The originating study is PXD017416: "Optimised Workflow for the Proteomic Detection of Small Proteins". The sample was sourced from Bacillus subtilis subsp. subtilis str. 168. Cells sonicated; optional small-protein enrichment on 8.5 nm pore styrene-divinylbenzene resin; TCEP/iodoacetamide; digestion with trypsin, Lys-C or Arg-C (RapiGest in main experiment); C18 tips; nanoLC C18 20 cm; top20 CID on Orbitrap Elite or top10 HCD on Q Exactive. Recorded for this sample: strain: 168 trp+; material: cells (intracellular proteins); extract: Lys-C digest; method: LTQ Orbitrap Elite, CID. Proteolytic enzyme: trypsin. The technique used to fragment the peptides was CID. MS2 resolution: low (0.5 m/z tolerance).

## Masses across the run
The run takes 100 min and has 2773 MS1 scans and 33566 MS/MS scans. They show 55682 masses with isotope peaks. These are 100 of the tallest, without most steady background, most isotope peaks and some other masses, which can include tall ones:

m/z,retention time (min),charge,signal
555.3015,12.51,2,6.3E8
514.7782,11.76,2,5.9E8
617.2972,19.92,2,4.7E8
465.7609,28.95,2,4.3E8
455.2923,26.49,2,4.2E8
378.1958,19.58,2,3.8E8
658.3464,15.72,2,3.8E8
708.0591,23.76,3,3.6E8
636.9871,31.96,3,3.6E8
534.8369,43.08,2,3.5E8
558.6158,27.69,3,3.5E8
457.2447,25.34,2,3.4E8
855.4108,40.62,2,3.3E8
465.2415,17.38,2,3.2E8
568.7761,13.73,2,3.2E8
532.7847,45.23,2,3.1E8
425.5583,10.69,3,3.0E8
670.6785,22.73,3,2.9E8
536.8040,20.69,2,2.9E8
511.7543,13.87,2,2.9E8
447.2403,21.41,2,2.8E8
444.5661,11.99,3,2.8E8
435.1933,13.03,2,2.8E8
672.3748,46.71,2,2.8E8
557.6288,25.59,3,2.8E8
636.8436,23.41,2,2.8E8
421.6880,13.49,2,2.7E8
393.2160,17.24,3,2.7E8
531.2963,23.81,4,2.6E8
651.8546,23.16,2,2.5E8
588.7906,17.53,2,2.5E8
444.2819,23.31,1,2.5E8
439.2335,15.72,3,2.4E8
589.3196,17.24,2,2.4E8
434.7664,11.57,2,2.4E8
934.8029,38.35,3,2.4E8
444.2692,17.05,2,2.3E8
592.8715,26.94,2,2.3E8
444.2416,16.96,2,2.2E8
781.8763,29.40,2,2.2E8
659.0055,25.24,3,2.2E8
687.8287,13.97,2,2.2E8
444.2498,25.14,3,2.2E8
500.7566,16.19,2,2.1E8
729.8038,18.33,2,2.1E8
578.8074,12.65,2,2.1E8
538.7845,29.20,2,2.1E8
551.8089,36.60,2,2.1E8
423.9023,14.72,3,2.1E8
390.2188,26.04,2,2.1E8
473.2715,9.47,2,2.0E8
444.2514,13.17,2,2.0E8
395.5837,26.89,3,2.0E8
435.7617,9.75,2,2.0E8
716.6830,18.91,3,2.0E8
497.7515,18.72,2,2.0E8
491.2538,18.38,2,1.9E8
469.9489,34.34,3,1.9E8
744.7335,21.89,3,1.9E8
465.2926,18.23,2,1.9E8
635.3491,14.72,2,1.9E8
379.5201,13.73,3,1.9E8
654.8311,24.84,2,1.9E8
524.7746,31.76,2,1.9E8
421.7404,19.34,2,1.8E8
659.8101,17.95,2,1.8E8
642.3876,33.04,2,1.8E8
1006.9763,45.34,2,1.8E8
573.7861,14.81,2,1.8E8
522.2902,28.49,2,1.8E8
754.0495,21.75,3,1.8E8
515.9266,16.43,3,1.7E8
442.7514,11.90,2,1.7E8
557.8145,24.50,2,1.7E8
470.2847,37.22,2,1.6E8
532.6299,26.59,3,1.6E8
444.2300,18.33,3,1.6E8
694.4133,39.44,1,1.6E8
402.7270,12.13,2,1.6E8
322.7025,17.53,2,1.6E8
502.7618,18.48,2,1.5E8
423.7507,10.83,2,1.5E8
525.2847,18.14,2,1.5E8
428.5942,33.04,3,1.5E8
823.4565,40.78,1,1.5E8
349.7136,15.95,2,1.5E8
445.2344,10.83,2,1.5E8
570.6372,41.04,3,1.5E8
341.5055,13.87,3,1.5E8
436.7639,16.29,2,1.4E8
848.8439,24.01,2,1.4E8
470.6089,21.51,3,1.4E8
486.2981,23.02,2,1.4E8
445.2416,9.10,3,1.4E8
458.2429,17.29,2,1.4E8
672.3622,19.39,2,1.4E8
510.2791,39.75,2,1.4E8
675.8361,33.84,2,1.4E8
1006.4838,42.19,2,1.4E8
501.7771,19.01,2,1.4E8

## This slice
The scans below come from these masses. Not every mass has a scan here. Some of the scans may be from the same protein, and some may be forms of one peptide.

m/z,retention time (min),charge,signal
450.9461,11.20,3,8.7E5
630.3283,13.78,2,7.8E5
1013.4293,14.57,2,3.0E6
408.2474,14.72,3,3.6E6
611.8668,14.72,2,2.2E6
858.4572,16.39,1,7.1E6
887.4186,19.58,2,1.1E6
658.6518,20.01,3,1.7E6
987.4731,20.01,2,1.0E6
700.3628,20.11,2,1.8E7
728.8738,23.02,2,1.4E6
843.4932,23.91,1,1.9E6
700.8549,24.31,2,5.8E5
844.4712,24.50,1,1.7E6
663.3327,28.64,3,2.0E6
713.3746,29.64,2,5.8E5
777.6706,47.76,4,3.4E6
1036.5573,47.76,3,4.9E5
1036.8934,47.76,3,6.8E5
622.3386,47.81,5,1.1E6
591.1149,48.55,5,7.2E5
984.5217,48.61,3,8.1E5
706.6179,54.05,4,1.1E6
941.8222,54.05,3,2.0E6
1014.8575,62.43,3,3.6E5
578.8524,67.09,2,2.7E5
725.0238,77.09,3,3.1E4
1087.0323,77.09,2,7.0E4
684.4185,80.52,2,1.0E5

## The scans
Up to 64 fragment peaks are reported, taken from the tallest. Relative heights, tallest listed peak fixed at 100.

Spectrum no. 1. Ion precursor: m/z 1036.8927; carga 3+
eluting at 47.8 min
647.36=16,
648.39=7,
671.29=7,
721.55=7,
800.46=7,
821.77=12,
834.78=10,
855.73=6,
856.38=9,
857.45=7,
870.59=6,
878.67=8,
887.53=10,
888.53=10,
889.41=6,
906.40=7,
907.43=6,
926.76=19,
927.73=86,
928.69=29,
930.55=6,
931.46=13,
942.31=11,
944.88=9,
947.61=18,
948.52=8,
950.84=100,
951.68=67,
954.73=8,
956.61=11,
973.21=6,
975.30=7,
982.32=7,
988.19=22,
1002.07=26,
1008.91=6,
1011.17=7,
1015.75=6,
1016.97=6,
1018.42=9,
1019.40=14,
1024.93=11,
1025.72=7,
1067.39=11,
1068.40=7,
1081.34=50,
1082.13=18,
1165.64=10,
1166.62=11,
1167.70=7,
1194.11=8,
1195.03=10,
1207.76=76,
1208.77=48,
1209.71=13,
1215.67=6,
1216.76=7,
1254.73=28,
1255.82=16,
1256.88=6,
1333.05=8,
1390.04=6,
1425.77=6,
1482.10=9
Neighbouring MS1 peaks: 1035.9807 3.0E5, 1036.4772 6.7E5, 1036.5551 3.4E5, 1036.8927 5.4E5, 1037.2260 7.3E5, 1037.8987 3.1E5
Interpreted peaks: 721.55 is y6+, 947.61 is y8+ +PE, 1254.73 is y11+ +GHL, 950.84 is y16++, 1008.91 is y17++ +D, 1207.76 is b12+, 927.73 is b17++, 1024.93 is b19++ +GH, 1081.34 is b20++ +L, 1194.11 is b22++ +PE, 988.19 is b27+++, 930.55 is y8-NH3+, 926.76 is b25+++ or y25-H2O+++, 948.52 is y8+ isotope, 1208.77 is b12+ isotope, 1255.82 is y11+ isotope
Rank 1: GRVSQVLGPVVDVRFEDGHLPEIYNAIK picked at isotope +1 (0.50); alternatively GRVSQ[Deamidated]VLGPVVDVRFEDGHLPEIYNAIK (0.05)
The 1 Da shift has two readings: isotope or deamidation.

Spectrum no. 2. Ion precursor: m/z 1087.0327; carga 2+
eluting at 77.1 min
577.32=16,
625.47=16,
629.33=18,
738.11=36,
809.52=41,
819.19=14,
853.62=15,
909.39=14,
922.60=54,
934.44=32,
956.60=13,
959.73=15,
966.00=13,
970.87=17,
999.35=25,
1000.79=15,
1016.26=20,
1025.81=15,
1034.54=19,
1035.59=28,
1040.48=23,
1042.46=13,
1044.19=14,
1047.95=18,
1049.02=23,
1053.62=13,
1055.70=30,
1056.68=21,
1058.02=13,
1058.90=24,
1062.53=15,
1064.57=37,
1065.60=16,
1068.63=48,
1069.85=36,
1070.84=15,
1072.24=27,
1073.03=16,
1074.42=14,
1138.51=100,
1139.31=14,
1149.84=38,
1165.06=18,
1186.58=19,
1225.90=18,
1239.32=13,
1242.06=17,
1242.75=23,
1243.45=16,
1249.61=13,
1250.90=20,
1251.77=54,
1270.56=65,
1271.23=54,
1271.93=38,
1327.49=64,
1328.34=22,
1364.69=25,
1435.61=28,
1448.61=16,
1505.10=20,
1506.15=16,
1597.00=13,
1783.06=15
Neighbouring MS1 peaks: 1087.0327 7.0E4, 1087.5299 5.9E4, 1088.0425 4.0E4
Interpreted peaks: 577.32 is y5+, 934.44 is y8+ +DEL, 1138.51 is y10+ +GM[Oxidation], 1251.77 is y11+ +L, 1364.69 is y12+ +I, 1435.61 is y13+ +A, 625.47 is b5+, 809.52 is b7+ +IA, 922.60 is b8+ +I, 1035.59 is b9+ +L, 1597.00 is b14+, 1783.06 is b16+ +GE, 1139.31 is y10+ isotope
Rank 1: [Delta:H(2)C(2)]-ELQDIIAILGM[Oxidation]DELGEEDK (0.85)

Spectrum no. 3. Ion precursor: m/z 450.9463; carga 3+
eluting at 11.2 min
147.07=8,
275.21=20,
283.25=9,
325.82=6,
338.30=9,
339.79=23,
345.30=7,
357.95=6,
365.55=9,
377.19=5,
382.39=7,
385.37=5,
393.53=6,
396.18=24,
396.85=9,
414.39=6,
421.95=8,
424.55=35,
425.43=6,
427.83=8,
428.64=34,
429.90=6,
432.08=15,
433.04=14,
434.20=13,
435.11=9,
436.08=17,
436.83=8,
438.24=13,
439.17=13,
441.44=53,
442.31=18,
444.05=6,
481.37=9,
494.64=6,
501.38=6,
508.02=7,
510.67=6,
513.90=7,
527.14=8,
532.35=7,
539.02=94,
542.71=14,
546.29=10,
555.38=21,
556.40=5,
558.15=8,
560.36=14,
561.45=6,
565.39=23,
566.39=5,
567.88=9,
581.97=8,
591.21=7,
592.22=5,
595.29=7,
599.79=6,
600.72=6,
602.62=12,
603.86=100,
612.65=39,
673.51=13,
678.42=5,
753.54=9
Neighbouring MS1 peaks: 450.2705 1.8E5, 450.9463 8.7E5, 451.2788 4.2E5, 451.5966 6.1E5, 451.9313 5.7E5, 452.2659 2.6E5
Interpreted peaks: 275.21 is y2+ +KK, 560.36 is y5+ +VAD, 673.51 is y6+ +L, 565.39 is b5+, 283.25 is b5++, 678.42 is b6+ +I, 339.79 is b6++, 481.37 is b9++ +LVA, 539.02 is b10++ +D, 436.83 is b8-H2O++, 561.45 is y5+ isotope, 566.39 is b5+ isotope
Rank 1: IRASHILVADKK (0.99)

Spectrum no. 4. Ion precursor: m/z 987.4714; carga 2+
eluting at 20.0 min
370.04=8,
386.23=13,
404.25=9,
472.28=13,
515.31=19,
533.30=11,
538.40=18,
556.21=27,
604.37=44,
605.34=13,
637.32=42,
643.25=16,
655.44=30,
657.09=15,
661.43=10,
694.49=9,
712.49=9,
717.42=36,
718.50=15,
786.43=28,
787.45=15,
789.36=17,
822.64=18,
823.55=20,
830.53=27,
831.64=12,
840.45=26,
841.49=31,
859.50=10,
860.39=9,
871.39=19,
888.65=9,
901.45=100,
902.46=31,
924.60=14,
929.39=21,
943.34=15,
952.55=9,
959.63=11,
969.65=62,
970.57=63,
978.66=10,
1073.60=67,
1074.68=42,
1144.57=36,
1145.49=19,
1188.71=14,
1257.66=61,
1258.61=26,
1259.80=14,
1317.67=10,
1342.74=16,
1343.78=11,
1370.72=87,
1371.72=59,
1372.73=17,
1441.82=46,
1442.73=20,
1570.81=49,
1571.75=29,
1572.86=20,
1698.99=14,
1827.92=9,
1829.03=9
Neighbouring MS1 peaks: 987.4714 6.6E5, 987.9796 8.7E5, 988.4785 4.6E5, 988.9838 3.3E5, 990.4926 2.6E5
Interpreted peaks: 404.25 is y3+ +QEK, 533.30 is y4+ +E, 604.37 is y5+ +A, 717.42 is y6+ +I, 830.53 is y7+ +I, 959.63 is y8+ +E, 1073.60 is y9+ +N, 1188.71 is y10+ +D, 1317.67 is y11+ +E, 472.28 is b4+, 786.43 is b7+ +NAE, 901.45 is b8+ +D, 1144.57 is b10+ +NE, 1257.66 is b11+ +I, 1370.72 is b12+ +I, 1441.82 is b13+ +A, 1570.81 is b14+ +E, 1698.99 is b15+ +Q, 1827.92 is b16+ +E, 386.23 is y3-H2O+, 515.31 is y4-H2O+, 1342.74 is a12+, 978.66 is p-H2O++, 605.34 is y5+ isotope, 718.50 is y6+ isotope, 787.45 is b7+ isotope, 831.64 is y7+ isotope, 902.46 is b8+ isotope, 1074.68 is y9+ isotope, 1145.49 is b10+ isotope, 1258.61 is b11+ isotope, 1371.72 is b12+ isotope, 1442.73 is b13+ isotope, 1571.75 is b14+ isotope, 1829.03 is b16+ isotope
Rank 1: VTRDNAEDNEIIAEQEK (0.99)

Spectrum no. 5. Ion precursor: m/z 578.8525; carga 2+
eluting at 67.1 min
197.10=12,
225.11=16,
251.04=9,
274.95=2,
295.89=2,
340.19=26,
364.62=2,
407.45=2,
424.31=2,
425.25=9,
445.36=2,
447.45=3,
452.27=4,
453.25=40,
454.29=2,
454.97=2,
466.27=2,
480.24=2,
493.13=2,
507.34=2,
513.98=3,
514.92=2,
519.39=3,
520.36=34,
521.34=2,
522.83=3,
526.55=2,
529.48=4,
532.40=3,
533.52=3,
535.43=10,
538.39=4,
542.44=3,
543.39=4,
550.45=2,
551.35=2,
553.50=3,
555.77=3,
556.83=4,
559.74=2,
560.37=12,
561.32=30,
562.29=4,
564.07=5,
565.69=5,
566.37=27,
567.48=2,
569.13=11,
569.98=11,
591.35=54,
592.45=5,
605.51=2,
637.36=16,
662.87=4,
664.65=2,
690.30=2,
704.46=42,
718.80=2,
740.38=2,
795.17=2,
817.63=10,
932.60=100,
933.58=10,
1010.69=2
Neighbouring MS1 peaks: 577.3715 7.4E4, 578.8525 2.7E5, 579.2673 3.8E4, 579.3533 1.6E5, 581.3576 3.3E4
Interpreted peaks: 520.36 is y4+, 591.35 is y5+ +A, 704.46 is y6+ +L, 817.63 is y7+ +L, 932.60 is y8+ +D, 225.11 is b2+ +[Delta:H(2)C(2)]-VV, 340.19 is b3+ +D, 453.25 is b4+ +L, 566.37 is b5+ +L, 637.36 is b6+ +A, 1010.69 is b9+ +PYI, 197.10 is a2+, 425.25 is a4+, 538.39 is a5+, 569.98 is p-H2O++, 454.29 is b4+ isotope, 521.34 is y4+ isotope, 567.48 is b5+ isotope, 592.45 is y5+ isotope, 933.58 is y8+ isotope
Rank 1: [Delta:H(2)C(2)]-VVDLLAPYIK (0.85)

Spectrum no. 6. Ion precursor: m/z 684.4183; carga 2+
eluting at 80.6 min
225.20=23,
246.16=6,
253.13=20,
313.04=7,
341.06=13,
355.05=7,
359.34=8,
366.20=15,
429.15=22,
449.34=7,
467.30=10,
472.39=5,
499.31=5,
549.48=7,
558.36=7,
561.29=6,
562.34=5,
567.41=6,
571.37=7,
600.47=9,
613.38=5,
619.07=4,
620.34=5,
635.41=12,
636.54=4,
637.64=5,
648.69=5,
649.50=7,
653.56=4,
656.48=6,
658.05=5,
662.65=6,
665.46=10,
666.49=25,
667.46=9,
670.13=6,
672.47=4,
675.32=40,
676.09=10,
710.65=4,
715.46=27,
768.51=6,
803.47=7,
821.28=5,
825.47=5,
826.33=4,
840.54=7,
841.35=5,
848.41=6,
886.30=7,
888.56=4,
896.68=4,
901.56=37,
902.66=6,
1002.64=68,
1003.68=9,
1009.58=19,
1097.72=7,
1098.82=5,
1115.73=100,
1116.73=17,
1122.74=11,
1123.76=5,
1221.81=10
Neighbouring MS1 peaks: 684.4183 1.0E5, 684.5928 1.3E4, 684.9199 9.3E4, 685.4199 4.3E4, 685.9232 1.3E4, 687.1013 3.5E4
Interpreted peaks: 246.16 is y2+ +VK, 359.34 is y3+ +I, 472.39 is y4+ +L, 600.47 is y5+ +Q, 715.46 is y6+ +D, 901.56 is y7+ +W, 1002.64 is y8+ +T, 1115.73 is y9+ +L, 558.36 is y9++, 253.13 is b2+ +[Delta:H(2)C(2)]-LI, 366.20 is b3+ +L, 467.30 is b4+ +T, 653.56 is b5+ +W, 768.51 is b6+ +D, 896.68 is b7+ +Q, 1009.58 is b8+ +L, 1122.74 is b9+ +I, 1221.81 is b10+ +V, 1097.72 is y9-H2O+, 449.34 is b4-H2O+, 635.41 is b5-H2O+, 225.20 is a2+, 675.32 is p-H2O++, 636.54 is b5-H2O+ isotope, 902.66 is y7+ isotope, 1003.68 is y8+ isotope, 1098.82 is y9-H2O+ isotope, 1116.73 is y9+ isotope, 1123.76 is b9+ isotope
Rank 1: [Delta:H(2)C(2)]-LILTWDQLIVK (0.80)

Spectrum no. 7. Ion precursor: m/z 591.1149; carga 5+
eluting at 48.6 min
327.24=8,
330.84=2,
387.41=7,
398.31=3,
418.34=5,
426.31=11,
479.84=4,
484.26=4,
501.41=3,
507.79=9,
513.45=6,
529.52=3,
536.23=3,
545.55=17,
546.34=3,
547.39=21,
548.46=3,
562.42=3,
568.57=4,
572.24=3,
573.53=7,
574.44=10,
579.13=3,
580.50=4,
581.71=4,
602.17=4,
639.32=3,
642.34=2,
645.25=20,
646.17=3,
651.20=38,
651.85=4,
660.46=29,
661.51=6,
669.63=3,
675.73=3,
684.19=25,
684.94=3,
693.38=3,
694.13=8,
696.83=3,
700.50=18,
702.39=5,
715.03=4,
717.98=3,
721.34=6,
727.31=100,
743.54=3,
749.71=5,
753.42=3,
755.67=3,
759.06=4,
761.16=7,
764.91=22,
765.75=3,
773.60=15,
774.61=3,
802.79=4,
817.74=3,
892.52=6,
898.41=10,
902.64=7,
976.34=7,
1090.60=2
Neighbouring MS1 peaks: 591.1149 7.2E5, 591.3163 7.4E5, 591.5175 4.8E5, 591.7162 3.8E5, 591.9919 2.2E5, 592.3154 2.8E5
Interpreted peaks: 418.34 is y4+, 547.39 is y5+ +E, 660.46 is y6+ +L, 773.60 is y7+ +I, 761.16 is b13++, 507.79 is b13+++, 545.55 is b14+++ +L, 651.20 is b17+++ +STE, 684.19 is b18+++ +V, 727.31 is b19+++ +E, 764.91 is b20+++ +I, 898.41 is b24+++, 426.31 is a4+, 574.44 is b5-NH3+ or b15+++, 548.46 is y5+ isotope, 661.51 is y6+ isotope, 774.61 is y7+ isotope
Rank 1: KDPIHRQAPSFDQLSTEVEILETGIK (0.90)

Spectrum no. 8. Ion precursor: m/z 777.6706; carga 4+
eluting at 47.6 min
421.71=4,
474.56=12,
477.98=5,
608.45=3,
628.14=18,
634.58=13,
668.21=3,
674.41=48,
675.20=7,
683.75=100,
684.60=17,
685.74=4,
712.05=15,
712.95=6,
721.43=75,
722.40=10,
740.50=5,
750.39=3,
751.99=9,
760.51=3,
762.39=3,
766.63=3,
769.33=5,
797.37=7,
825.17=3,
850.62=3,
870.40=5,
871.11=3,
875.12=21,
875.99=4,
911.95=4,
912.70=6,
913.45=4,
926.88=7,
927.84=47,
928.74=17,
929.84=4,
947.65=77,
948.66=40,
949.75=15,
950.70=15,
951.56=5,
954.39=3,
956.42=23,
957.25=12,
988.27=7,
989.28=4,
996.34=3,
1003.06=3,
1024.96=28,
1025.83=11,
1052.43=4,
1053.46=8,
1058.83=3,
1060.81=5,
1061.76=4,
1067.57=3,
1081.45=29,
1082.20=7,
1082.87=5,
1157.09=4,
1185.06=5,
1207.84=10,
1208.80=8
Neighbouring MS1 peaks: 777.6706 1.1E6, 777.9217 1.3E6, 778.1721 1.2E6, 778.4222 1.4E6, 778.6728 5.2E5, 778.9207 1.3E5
Interpreted peaks: 608.45 is y5+, 721.43 is y6+ +I, 850.62 is y7+ +E, 947.65 is y8+ +P, 474.56 is y8++, 1060.81 is y9+ +L, 628.14 is y11++ +GH, 634.58 is y16+++, 740.50 is b7+, 1207.84 is b12+, 927.84 is b17++, 956.42 is b18++ +G, 1024.96 is b19++ +H, 683.75 is b19+++, 1081.45 is b20++ +L, 722.40 is y6+ isotope, 948.66 is y8+ isotope, 1208.80 is b12+ isotope
Rank 1: GRVSQVLGPVVDVRFEDGHLPEIYNAIK (0.99)

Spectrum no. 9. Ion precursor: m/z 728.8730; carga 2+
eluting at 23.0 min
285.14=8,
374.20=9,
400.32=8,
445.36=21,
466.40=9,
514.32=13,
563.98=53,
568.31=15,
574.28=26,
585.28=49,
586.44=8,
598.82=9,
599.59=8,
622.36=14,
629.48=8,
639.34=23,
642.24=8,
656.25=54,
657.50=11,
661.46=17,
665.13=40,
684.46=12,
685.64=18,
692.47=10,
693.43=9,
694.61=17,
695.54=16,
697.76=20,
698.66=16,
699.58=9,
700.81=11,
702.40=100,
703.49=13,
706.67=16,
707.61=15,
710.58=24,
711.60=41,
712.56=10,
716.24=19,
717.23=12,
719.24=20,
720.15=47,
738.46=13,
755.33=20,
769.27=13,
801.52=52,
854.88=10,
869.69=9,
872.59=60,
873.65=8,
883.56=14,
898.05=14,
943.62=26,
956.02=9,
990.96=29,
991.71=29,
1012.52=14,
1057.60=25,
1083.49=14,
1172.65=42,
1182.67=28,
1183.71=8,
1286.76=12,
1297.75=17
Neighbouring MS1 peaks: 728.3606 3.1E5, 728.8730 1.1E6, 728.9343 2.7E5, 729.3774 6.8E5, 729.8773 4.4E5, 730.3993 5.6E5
Interpreted peaks: 374.20 is y3+ +VQK, 445.36 is y4+ +A, 574.28 is y5+ +E, 702.40 is y6+ +Q, 801.52 is y7+ +V, 872.59 is y8+ +A, 943.62 is y9+ +A, 1057.60 is y10+ +N, 1172.65 is y11+ +D, 1286.76 is y12+ +N, 285.14 is b2+ +[Carbamidomethyl]-LN, 400.32 is b3+ +D, 514.32 is b4+ +N, 585.28 is b5+ +A, 656.25 is b6+ +A, 755.33 is b7+ +V, 883.56 is b8+ +Q, 1012.52 is b9+ +E, 1083.49 is b10+ +A, 1182.67 is b11+ +V, 684.46 is y6-H2O+, 568.31 is b5-NH3+, 639.34 is b6-NH3+, 738.46 is b7-NH3+, 720.15 is p-H2O++, 586.44 is b5+ isotope, 703.49 is y6+ isotope, 873.65 is y8+ isotope, 1183.71 is b11+ isotope
Rank 1: [Carbamidomethyl]-LNDNAAVQEAVQK (0.80)

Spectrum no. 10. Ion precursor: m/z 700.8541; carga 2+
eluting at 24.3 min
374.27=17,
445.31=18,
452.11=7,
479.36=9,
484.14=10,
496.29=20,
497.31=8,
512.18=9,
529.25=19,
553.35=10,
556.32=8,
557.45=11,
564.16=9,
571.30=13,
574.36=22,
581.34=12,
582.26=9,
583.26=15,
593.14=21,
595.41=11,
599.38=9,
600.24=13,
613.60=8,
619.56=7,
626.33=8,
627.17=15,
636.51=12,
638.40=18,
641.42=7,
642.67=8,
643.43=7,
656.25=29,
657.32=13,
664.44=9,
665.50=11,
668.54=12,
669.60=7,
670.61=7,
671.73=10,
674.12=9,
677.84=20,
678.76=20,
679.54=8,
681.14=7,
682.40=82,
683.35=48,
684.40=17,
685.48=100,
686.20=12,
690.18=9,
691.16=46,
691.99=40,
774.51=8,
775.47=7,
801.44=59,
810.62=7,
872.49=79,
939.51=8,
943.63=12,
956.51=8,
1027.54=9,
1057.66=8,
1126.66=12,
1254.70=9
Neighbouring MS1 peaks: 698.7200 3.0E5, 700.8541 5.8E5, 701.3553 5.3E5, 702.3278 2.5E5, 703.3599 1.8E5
Interpreted peaks: 374.27 is y3+ +VQK, 445.31 is y4+ +A, 574.36 is y5+ +E, 801.44 is y7+ +VQ, 872.49 is y8+ +A, 943.63 is y9+ +A, 1057.66 is y10+ +N, 529.25 is b5+, 600.24 is b6+ +A, 956.51 is b9+ +VQE, 1027.54 is b10+ +A, 1126.66 is b11+ +V, 1254.70 is b12+ +Q, 556.32 is y5-H2O+, 512.18 is b5-NH3+, 583.26 is b6-NH3+, 682.40 is b7-NH3+, 939.51 is b9-NH3+, 683.35 is b7-NH3+ isotope
Rank 1: LN[Deamidated]DNAAVQEAVQK (0.95)

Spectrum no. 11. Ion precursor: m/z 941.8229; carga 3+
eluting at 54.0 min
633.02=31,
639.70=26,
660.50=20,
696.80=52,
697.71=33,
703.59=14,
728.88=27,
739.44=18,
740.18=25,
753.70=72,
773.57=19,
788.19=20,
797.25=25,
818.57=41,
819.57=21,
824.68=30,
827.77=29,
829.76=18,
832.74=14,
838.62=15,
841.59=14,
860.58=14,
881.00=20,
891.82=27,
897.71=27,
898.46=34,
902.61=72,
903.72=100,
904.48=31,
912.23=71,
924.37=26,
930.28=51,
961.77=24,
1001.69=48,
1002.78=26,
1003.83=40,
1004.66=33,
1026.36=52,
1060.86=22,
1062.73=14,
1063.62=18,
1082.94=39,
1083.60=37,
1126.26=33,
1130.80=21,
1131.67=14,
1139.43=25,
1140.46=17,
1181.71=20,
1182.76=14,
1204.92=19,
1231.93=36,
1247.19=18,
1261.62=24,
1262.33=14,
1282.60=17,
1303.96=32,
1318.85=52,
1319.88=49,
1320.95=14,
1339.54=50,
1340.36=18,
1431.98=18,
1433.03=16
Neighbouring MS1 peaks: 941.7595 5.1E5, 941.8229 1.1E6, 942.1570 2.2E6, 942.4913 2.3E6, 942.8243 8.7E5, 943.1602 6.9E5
Against scan 7, the neutral mass is about 128.09 Da lighter. Recurring here: scan 7's y6+ and y7+. Moved by the same mass, divided by the ion's charge: scan 7's b13++ to 696.80 (b12++ here).
Interpreted peaks: 660.50 is y6+, 773.57 is y7+ +I, 902.61 is y8+ +E, 1001.69 is y9+ +V, 1130.80 is y10+ +E, 1231.93 is y11+ +T, 1318.85 is y12+ +S, 1431.98 is y13+ +L, 1003.83 is y18++, 818.57 is b7+, 633.02 is b11++, 696.80 is b12++ +Q, 753.70 is b13++ +L, 797.25 is b14++ +S, 912.23 is b16++ +TE, 961.77 is b17++ +V, 1026.36 is b18++ +E, 1082.94 is b19++ +I, 1139.43 is b20++ +L, 1282.60 is b23++ +ETG, 1339.54 is b24++ +I, 788.19 is b14-H2O++ or y21+++, 819.57 is b7+ isotope, 1002.78 is y9+ isotope, 1319.88 is y12+ isotope, 1433.03 is y13+ isotope
Rank 1: DPIHRQAPSFDQLSTEVEILETGIK (0.99)

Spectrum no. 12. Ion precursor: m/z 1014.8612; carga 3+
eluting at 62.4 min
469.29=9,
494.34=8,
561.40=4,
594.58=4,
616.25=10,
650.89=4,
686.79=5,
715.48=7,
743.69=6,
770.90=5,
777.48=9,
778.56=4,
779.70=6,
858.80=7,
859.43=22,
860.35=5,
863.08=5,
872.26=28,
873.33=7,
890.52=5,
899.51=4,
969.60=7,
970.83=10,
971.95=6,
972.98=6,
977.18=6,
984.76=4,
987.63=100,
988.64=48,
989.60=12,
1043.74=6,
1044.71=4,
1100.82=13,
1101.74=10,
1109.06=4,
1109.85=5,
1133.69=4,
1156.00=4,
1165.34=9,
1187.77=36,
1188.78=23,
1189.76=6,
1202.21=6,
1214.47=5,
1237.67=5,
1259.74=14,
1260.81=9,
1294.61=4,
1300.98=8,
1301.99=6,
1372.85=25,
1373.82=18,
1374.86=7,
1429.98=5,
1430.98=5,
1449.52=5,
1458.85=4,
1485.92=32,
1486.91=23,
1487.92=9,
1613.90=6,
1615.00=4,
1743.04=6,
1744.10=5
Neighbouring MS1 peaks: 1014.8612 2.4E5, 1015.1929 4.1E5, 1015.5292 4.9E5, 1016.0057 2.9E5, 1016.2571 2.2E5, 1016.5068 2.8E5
Interpreted peaks: 561.40 is y4+, 777.48 is y6+ +SE, 890.52 is y7+ +L, 987.63 is y8+ +P, 494.34 is y8++, 1100.82 is y9+ +L, 1187.77 is y10+ +S, 594.58 is y10++, 1300.98 is y11+ +I, 1429.98 is y12+ +E, 779.70 is y13++ +Q, 1214.47 is y21++, 469.29 is b4+, 616.25 is b5+ +F, 715.48 is b6+ +V, 1043.74 is b9+ +ATR, 1259.74 is b11+ +SE, 1372.85 is b12+ +L, 1485.92 is b13+ +I, 743.69 is b13++, 1613.90 is b14+ +Q, 1743.04 is b15+ +E, 872.26 is b15++, 1133.69 is b20++, 969.60 is y8-H2O+, 863.08 is b15-H2O++, 778.56 is y6+ isotope, 988.64 is y8+ isotope, 1044.71 is b9+ isotope, 1101.74 is y9+ isotope, 1188.78 is y10+ isotope, 1260.81 is b11+ isotope, 1301.99 is y11+ isotope, 1373.82 is b12+ isotope, 1430.98 is y12+ isotope, 1486.91 is b13+ isotope, 1615.00 is b14+ isotope, 1744.10 is b15+ isotope
Rank 1: [Gln->pyro-Glu]-QIEDFVATRSELIQEISLPLSEEERK (0.99)

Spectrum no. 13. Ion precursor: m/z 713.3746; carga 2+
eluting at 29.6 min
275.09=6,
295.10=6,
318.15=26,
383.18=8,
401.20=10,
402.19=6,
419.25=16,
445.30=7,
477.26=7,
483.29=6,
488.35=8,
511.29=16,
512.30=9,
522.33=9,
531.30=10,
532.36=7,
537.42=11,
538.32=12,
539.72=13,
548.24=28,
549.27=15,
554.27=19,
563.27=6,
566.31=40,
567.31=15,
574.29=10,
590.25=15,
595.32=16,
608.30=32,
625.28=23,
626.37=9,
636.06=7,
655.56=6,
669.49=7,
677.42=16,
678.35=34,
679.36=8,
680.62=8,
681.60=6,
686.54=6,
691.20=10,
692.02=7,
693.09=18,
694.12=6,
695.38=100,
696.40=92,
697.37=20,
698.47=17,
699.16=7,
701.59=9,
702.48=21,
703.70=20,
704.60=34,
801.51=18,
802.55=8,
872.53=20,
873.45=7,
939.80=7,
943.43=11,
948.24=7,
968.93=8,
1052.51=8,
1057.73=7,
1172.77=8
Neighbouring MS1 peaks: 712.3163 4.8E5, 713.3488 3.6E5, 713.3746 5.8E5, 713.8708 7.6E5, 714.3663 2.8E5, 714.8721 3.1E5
Relative to scan 10, this peptide measures about 25.04 Da heavier. Shared peaks include that scan's y4+, y5+, y7+, y8+, y9+ and y10+. Moved by the same mass: scan 10's b5+ to 554.27, b6+ to 625.28, b10+ to 1052.51.
Interpreted peaks: 275.09 is y2+ +QK, 445.30 is y4+ +AV, 574.29 is y5+ +E, 702.48 is y6+ +Q, 801.51 is y7+ +V, 401.20 is y7++, 872.53 is y8+ +A, 943.43 is y9+ +A, 1057.73 is y10+ +N, 1172.77 is y11+ +D, 483.29 is b4+, 554.27 is b5+ +A, 625.28 is b6+ +A, 1052.51 is b10+, 537.42 is b5-NH3+, 608.30 is b6-NH3+, 704.60 is p-H2O++, 626.37 is b6+ isotope, 802.55 is y7+ isotope, 873.45 is y8+ isotope
Rank 1: [Delta:H(2)C(2)]-LNDNAAVQEAVQK (0.85)

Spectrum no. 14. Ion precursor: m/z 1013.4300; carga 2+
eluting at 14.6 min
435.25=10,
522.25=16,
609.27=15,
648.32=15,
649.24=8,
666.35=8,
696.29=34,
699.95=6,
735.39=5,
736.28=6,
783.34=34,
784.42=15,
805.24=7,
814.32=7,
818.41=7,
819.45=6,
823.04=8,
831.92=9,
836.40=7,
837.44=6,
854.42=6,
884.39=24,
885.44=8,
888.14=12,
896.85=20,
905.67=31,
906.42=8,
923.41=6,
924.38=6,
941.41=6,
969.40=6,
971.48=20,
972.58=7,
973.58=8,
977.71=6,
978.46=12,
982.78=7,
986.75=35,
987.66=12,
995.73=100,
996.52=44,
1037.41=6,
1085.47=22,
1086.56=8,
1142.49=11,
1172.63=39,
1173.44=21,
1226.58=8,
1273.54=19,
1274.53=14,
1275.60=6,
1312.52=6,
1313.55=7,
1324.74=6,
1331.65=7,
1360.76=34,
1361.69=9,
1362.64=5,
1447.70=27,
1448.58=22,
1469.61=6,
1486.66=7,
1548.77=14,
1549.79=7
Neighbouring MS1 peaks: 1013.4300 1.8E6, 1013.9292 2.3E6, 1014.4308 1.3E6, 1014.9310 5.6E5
Interpreted peaks: 435.25 is y4+, 522.25 is y5+ +S, 609.27 is y6+ +S, 696.29 is y7+ +S, 783.34 is y8+ +S, 884.39 is y9+ +T, 971.48 is y10+ +S, 1085.47 is y11+ +N, 1172.63 is y12+ +S, 1273.54 is y13+ +T, 1360.76 is y14+ +S, 1447.70 is y15+ +S, 1548.77 is y16+ +T, 831.92 is y17++ +N, 905.67 is y18++ +F, 666.35 is b6+, 854.42 is b8+ +ST, 941.41 is b9+ +S, 1142.49 is b11+ +NS, 648.32 is b6-H2O+, 735.39 is b7-H2O+, 736.28 is b7-NH3+, 836.40 is b8-H2O+, 923.41 is b9-H2O+, 924.38 is b9-NH3+, 1037.41 is b10-H2O+, 1226.58 is b12-NH3+, 1312.52 is b13-H2O+, 1313.55 is b13-NH3+, 1486.66 is b15-H2O+, 784.42 is y8+ isotope, 885.44 is y9+ isotope, 972.58 is y10+ isotope, 1086.56 is y11+ isotope, 1173.44 is y12+ isotope, 1274.53 is y13+ isotope, 1361.69 is y14+ isotope, 1448.58 is y15+ isotope, 1549.79 is y16+ isotope
Rank 1: DTFNTSSTSNSTSSSSSNSK (0.99)

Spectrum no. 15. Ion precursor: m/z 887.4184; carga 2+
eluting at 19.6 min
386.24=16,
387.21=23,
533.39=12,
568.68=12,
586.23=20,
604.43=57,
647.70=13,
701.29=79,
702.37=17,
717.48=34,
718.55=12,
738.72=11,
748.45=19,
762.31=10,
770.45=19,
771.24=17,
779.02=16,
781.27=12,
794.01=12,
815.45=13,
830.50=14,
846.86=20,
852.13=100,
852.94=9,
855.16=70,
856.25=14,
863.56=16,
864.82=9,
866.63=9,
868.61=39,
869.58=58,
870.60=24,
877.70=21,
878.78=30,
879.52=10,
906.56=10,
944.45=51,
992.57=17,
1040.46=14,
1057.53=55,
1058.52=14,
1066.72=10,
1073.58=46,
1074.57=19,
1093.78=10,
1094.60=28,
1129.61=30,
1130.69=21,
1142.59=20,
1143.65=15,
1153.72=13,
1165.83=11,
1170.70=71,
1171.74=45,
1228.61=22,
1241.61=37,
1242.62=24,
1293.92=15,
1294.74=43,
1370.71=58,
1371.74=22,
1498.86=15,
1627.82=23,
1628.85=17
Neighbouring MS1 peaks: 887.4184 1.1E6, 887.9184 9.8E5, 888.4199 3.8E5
Against scan 4, this peptide measures about 200.11 Da lighter. Shared peaks include that scan's y4+, y5+, y6+, y7+ and y9+. Moved by the same mass: that scan's b8+ to 701.29 (b6+ here), b10+ to 944.45 (b8+ here), b11+ to 1057.53 (b9+ here), b12+ to 1170.70 (b10+ here), b13+ to 1241.61 (b11+ here).
Interpreted peaks: 533.39 is y4+, 604.43 is y5+ +A, 717.48 is y6+ +I, 830.50 is y7+ +I, 1073.58 is y9+ +NE, 386.24 is b3+ +RDN, 701.29 is b6+ +AED, 815.45 is b7+ +N, 944.45 is b8+ +E, 1057.53 is b9+ +I, 1170.70 is b10+ +I, 1241.61 is b11+ +A, 1370.71 is b12+ +E, 1498.86 is b13+ +Q, 1627.82 is b14+ +E, 387.21 is y3-NH3+, 1040.46 is b9-NH3+, 1142.59 is a10+, 878.78 is p-H2O++, 702.37 is b6+ isotope, 718.55 is y6+ isotope, 1058.52 is b9+ isotope, 1074.57 is y9+ isotope, 1171.74 is b10+ isotope, 1242.62 is b11+ isotope, 1628.85 is b14+ isotope
Rank 1: RDNAEDNEIIAEQEK (0.99)

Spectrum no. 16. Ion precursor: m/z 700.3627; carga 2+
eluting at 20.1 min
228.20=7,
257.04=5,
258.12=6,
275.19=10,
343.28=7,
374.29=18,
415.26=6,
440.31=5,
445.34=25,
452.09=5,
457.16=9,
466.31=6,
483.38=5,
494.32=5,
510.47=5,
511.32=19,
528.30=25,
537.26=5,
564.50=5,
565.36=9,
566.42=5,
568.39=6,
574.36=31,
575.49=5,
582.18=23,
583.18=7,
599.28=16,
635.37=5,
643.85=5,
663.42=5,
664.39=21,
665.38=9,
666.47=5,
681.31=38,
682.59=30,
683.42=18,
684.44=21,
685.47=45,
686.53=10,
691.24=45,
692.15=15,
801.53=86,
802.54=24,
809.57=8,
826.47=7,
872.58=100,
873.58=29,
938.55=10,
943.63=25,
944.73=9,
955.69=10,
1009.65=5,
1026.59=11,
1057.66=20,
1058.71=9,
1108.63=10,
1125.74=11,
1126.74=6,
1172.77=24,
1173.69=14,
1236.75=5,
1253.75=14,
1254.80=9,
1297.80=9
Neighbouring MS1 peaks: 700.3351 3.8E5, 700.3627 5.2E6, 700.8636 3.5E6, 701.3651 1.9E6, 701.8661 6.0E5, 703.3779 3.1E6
Relative to scan 10, the neutral mass is about 0.98 Da lighter. Recurring here: scan 10's y3+, y4+, y5+, y7+, y8+, y9+ and y10+.
Interpreted peaks: 275.19 is y2+ +QK, 374.29 is y3+ +V, 445.34 is y4+ +A, 574.36 is y5+ +E, 801.53 is y7+ +VQ, 872.58 is y8+ +A, 943.63 is y9+ +A, 1057.66 is y10+ +N, 1172.77 is y11+ +D, 643.85 is y12++ +N, 228.20 is b2+ +LN, 343.28 is b3+ +D, 457.16 is b4+ +N, 528.30 is b5+ +A, 599.28 is b6+ +A, 826.47 is b8+ +VQ, 1026.59 is b10+ +EA, 1125.74 is b11+ +V, 1253.75 is b12+ +Q, 684.44 is y6-H2O+, 685.47 is y6-NH3+, 440.31 is b4-NH3+, 511.32 is b5-NH3+, 681.31 is b7-NH3+, 809.57 is b8-NH3+, 938.55 is b9-NH3+, 1009.65 is b10-NH3+, 1108.63 is b11-NH3+, 1236.75 is b12-NH3+, 691.24 is p-H2O++, 575.49 is y5+ isotope, 686.53 is y6-NH3+ isotope, 802.54 is y7+ isotope, 873.58 is y8+ isotope, 944.73 is y9+ isotope, 1058.71 is y10+ isotope, 1126.74 is b11+ isotope, 1173.69 is y11+ isotope, 1254.80 is b12+ isotope
Rank 1: LNDNAAVQEAVQK (0.99)

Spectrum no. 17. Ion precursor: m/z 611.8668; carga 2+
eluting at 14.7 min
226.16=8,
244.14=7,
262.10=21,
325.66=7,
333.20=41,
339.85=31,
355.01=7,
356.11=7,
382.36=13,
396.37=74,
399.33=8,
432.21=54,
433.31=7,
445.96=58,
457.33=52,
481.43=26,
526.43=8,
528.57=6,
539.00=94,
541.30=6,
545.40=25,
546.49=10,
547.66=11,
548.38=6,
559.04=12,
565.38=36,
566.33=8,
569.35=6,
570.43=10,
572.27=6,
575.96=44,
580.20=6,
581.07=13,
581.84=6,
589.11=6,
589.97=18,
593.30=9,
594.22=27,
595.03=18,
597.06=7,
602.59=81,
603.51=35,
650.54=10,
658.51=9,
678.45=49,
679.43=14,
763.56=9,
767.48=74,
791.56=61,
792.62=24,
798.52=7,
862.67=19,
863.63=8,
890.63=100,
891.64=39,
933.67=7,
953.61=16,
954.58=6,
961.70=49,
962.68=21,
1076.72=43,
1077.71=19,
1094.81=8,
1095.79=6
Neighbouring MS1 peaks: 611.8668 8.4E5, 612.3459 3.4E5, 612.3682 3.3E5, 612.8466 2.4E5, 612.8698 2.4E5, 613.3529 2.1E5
Compared with scan 3, the neutral mass is about 128.10 Da lighter. Recurring here: that scan's b5+, b6+, b6++, b9++ and b10++. Moved by the same mass: that scan's y5+ to 432.21 (y4+ here), y6+ to 545.40 (y5+ here).
Interpreted peaks: 262.10 is y2+ +DK, 333.20 is y3+ +A, 432.21 is y4+ +V, 545.40 is y5+ +L, 658.51 is y6+ +I, 953.61 is y9+ +ASH, 565.38 is b5+, 678.45 is b6+ +I, 339.85 is b6++, 791.56 is b7+ +L, 396.37 is b7++, 890.63 is b8+ +V, 445.96 is b8++, 961.70 is b9+ +A, 481.43 is b9++, 1076.72 is b10+ +D, 539.00 is b10++, 244.14 is y2-H2O+, 548.38 is b5-NH3+, 763.56 is a7+, 862.67 is a8+, 933.67 is a9+, 602.59 is p-H2O++, 433.31 is y4+ isotope, 546.49 is y5+ isotope, 566.33 is b5+ isotope, 679.43 is b6+ isotope, 792.62 is b7+ isotope, 891.64 is b8+ isotope, 954.58 is y9+ isotope, 962.68 is b9+ isotope, 1077.71 is b10+ isotope
Rank 1: IRASHILVADK (0.99)

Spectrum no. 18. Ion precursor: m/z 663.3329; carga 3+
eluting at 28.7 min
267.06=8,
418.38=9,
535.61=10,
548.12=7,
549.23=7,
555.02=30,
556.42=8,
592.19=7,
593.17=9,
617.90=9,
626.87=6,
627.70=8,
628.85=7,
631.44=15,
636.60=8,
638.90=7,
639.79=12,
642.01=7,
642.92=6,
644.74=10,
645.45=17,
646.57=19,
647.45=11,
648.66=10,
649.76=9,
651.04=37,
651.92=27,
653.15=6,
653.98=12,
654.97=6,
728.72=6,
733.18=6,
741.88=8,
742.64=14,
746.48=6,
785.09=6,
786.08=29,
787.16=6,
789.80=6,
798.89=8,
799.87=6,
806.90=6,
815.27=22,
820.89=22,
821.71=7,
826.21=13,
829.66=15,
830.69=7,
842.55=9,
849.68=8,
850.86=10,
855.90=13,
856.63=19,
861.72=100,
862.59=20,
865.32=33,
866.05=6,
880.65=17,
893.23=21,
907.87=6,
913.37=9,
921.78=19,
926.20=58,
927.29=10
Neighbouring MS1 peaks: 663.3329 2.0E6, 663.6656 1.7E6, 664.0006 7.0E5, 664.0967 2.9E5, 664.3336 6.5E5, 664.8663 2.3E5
Interpreted peaks: 418.38 is y4+, 646.57 is y6+ +ID, 880.65 is y8+ +FS, 826.21 is y15++, 861.72 is y16++ +A, 926.20 is y17++ +E, 617.90 is y17+++, 555.02 is b10++, 786.08 is b14++, 829.66 is b15++ +S, 865.32 is b16++ +A, 921.78 is b17++ +I, 855.90 is b16-H2O++
Rank 1: HEANQIRSGDFSIDSAIK (0.99)

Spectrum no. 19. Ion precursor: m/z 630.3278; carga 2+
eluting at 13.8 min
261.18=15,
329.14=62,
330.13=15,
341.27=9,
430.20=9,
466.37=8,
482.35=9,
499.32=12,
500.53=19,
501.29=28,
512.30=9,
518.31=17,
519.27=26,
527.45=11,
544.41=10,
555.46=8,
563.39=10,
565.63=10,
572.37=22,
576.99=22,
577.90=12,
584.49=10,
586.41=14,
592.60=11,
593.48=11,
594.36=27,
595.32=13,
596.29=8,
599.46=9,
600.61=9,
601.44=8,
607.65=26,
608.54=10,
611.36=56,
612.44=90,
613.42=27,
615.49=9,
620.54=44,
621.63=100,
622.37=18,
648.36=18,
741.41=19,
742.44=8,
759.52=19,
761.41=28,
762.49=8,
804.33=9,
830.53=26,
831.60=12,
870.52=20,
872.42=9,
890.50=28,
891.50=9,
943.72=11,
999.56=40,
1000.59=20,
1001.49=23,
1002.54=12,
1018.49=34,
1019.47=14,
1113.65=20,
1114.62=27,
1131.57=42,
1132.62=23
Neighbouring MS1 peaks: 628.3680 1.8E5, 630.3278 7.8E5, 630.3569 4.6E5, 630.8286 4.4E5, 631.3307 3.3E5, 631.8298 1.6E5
Interpreted peaks: 261.18 is y2+ +NK, 519.27 is y4+ +EE, 648.36 is y5+ +E, 761.41 is y6+ +L, 890.50 is y7+ +E, 1018.49 is y8+ +Q, 1131.57 is y9+ +L, 499.32 is b4+, 612.44 is b5+ +L, 741.41 is b6+ +E, 870.52 is b7+ +E, 999.56 is b8+ +E, 1113.65 is b9+ +N, 872.42 is y7-H2O+, 1001.49 is y8-NH3+, 1114.62 is y9-NH3+, 482.35 is b4-NH3+, 594.36 is b5-H2O+, 621.63 is p-H2O++, 595.32 is b5-H2O+ isotope, 613.42 is b5+ isotope, 742.44 is b6+ isotope, 762.49 is y6+ isotope, 891.50 is y7+ isotope, 1000.59 is b8+ isotope, 1002.54 is y8-NH3+ isotope, 1019.47 is y8+ isotope, 1132.62 is y9+ isotope
Rank 1: KLQELEEENK (0.99)

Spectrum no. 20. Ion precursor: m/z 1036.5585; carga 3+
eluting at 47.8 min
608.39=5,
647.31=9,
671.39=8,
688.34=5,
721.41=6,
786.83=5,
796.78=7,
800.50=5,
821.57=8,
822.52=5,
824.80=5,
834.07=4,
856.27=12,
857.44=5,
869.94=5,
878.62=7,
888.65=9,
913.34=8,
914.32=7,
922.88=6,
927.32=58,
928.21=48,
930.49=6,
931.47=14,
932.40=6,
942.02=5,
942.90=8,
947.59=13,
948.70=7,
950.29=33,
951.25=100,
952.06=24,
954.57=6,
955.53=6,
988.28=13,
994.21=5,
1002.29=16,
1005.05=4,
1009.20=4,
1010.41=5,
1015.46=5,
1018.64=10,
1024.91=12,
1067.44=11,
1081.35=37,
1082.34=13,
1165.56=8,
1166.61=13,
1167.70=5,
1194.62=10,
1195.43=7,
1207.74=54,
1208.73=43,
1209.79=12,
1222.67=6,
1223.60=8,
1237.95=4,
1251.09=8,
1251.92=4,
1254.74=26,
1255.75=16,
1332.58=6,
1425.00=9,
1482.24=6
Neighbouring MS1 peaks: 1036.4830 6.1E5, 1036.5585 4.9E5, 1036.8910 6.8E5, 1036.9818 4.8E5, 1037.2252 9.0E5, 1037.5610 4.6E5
The same neutral mass as scan 8, at another charge and at about the same time. Recurring here: that scan's b12+, b19++, b20++, y5+, y6+ and y8+.
Interpreted peaks: 608.39 is y5+, 721.41 is y6+ +I, 947.59 is y8+ +PE, 1254.74 is y11+ +GHL, 951.25 is y16++, 1207.74 is b12+, 869.94 is b16++, 927.32 is b17++ +D, 1024.91 is b19++ +GH, 1081.35 is b20++ +L, 1194.62 is b22++ +PE, 888.65 is b24+++ +IY, 1425.00 is b26++ +NA, 950.29 is b26+++, 988.28 is b27+++ +I, 930.49 is y8-NH3+, 948.70 is y8+ isotope, 1208.73 is b12+ isotope, 1255.75 is y11+ isotope
Rank 1: GRVSQVLGPVVDVRFEDGHLPEIYNAIK (0.90)

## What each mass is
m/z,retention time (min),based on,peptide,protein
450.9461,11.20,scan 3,IRASHILVADKK,prsA
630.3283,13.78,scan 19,KLQELEEENK,mreC
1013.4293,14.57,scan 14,DTFNTSSTSNSTSSSSSNSK,prsA
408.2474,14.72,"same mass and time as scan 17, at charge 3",IRASHILVADK,prsA
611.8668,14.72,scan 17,IRASHILVADK,prsA
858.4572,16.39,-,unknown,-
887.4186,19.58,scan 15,RDNAEDNEIIAEQEK,yubF
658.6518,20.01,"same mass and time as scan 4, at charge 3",VTRDNAEDNEIIAEQEK,yubF
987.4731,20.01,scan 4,VTRDNAEDNEIIAEQEK,yubF
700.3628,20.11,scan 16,LNDNAAVQEAVQK,prsA
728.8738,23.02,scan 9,[Carbamidomethyl]-LNDNAAVQEAVQK (uncertain),"prsA, if the peptide is right"
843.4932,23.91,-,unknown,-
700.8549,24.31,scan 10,LN[Deamidated]DNAAVQEAVQK,prsA
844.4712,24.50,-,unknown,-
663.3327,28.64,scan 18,HEANQIRSGDFSIDSAIK,cwlQ
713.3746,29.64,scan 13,[Delta:H(2)C(2)]-LNDNAAVQEAVQK,prsA
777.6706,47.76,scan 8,GRVSQVLGPVVDVRFEDGHLPEIYNAIK,atpD
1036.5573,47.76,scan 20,GRVSQVLGPVVDVRFEDGHLPEIYNAIK,atpD
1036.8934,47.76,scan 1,GRVSQVLGPVVDVRFEDGHLPEIYNAIK picked at isotope +1 (only a guess),"atpD, if the peptide is right"
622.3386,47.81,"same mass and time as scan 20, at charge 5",GRVSQVLGPVVDVRFEDGHLPEIYNAIK,atpD
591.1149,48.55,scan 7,KDPIHRQAPSFDQLSTEVEILETGIK,atpD
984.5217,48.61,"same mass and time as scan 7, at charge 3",KDPIHRQAPSFDQLSTEVEILETGIK,atpD
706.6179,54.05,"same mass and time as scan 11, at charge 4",DPIHRQAPSFDQLSTEVEILETGIK,atpD
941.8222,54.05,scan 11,DPIHRQAPSFDQLSTEVEILETGIK,atpD
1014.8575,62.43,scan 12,[Gln->pyro-Glu]-QIEDFVATRSELIQEISLPLSEEERK,fliT
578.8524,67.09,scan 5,[Delta:H(2)C(2)]-VVDLLAPYIK,atpD
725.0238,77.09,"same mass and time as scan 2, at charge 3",[Delta:H(2)C(2)]-ELQDIIAILGM[Oxidation]DELGEEDK,atpD
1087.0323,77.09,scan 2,[Delta:H(2)C(2)]-ELQDIIAILGM[Oxidation]DELGEEDK,atpD
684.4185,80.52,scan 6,[Delta:H(2)C(2)]-LILTWDQLIVK (uncertain),"fliT, if the peptide is right"

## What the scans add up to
- Scans 2, 5, 7, 8, 11 and 20: 5 peptides of ATP synthase subunit beta (atpD, P37809). These scans cover residues 4-31, 115-150 and 379-397 of its 473 residues. Scan 1 may belong here too.
- Scans 3, 10, 13, 14, 16 and 17: 4 peptides of Foldase protein PrsA (prsA, P24327). These scans cover residues 137-148, 245-257 and 273-292 of its 292 residues. Scan 9 may belong here too.
- Scans 4 and 15: 2 peptides of Uncharacterized membrane protein YubF (yubF, O32082). These scans cover residues 62-78 of its 87 residues.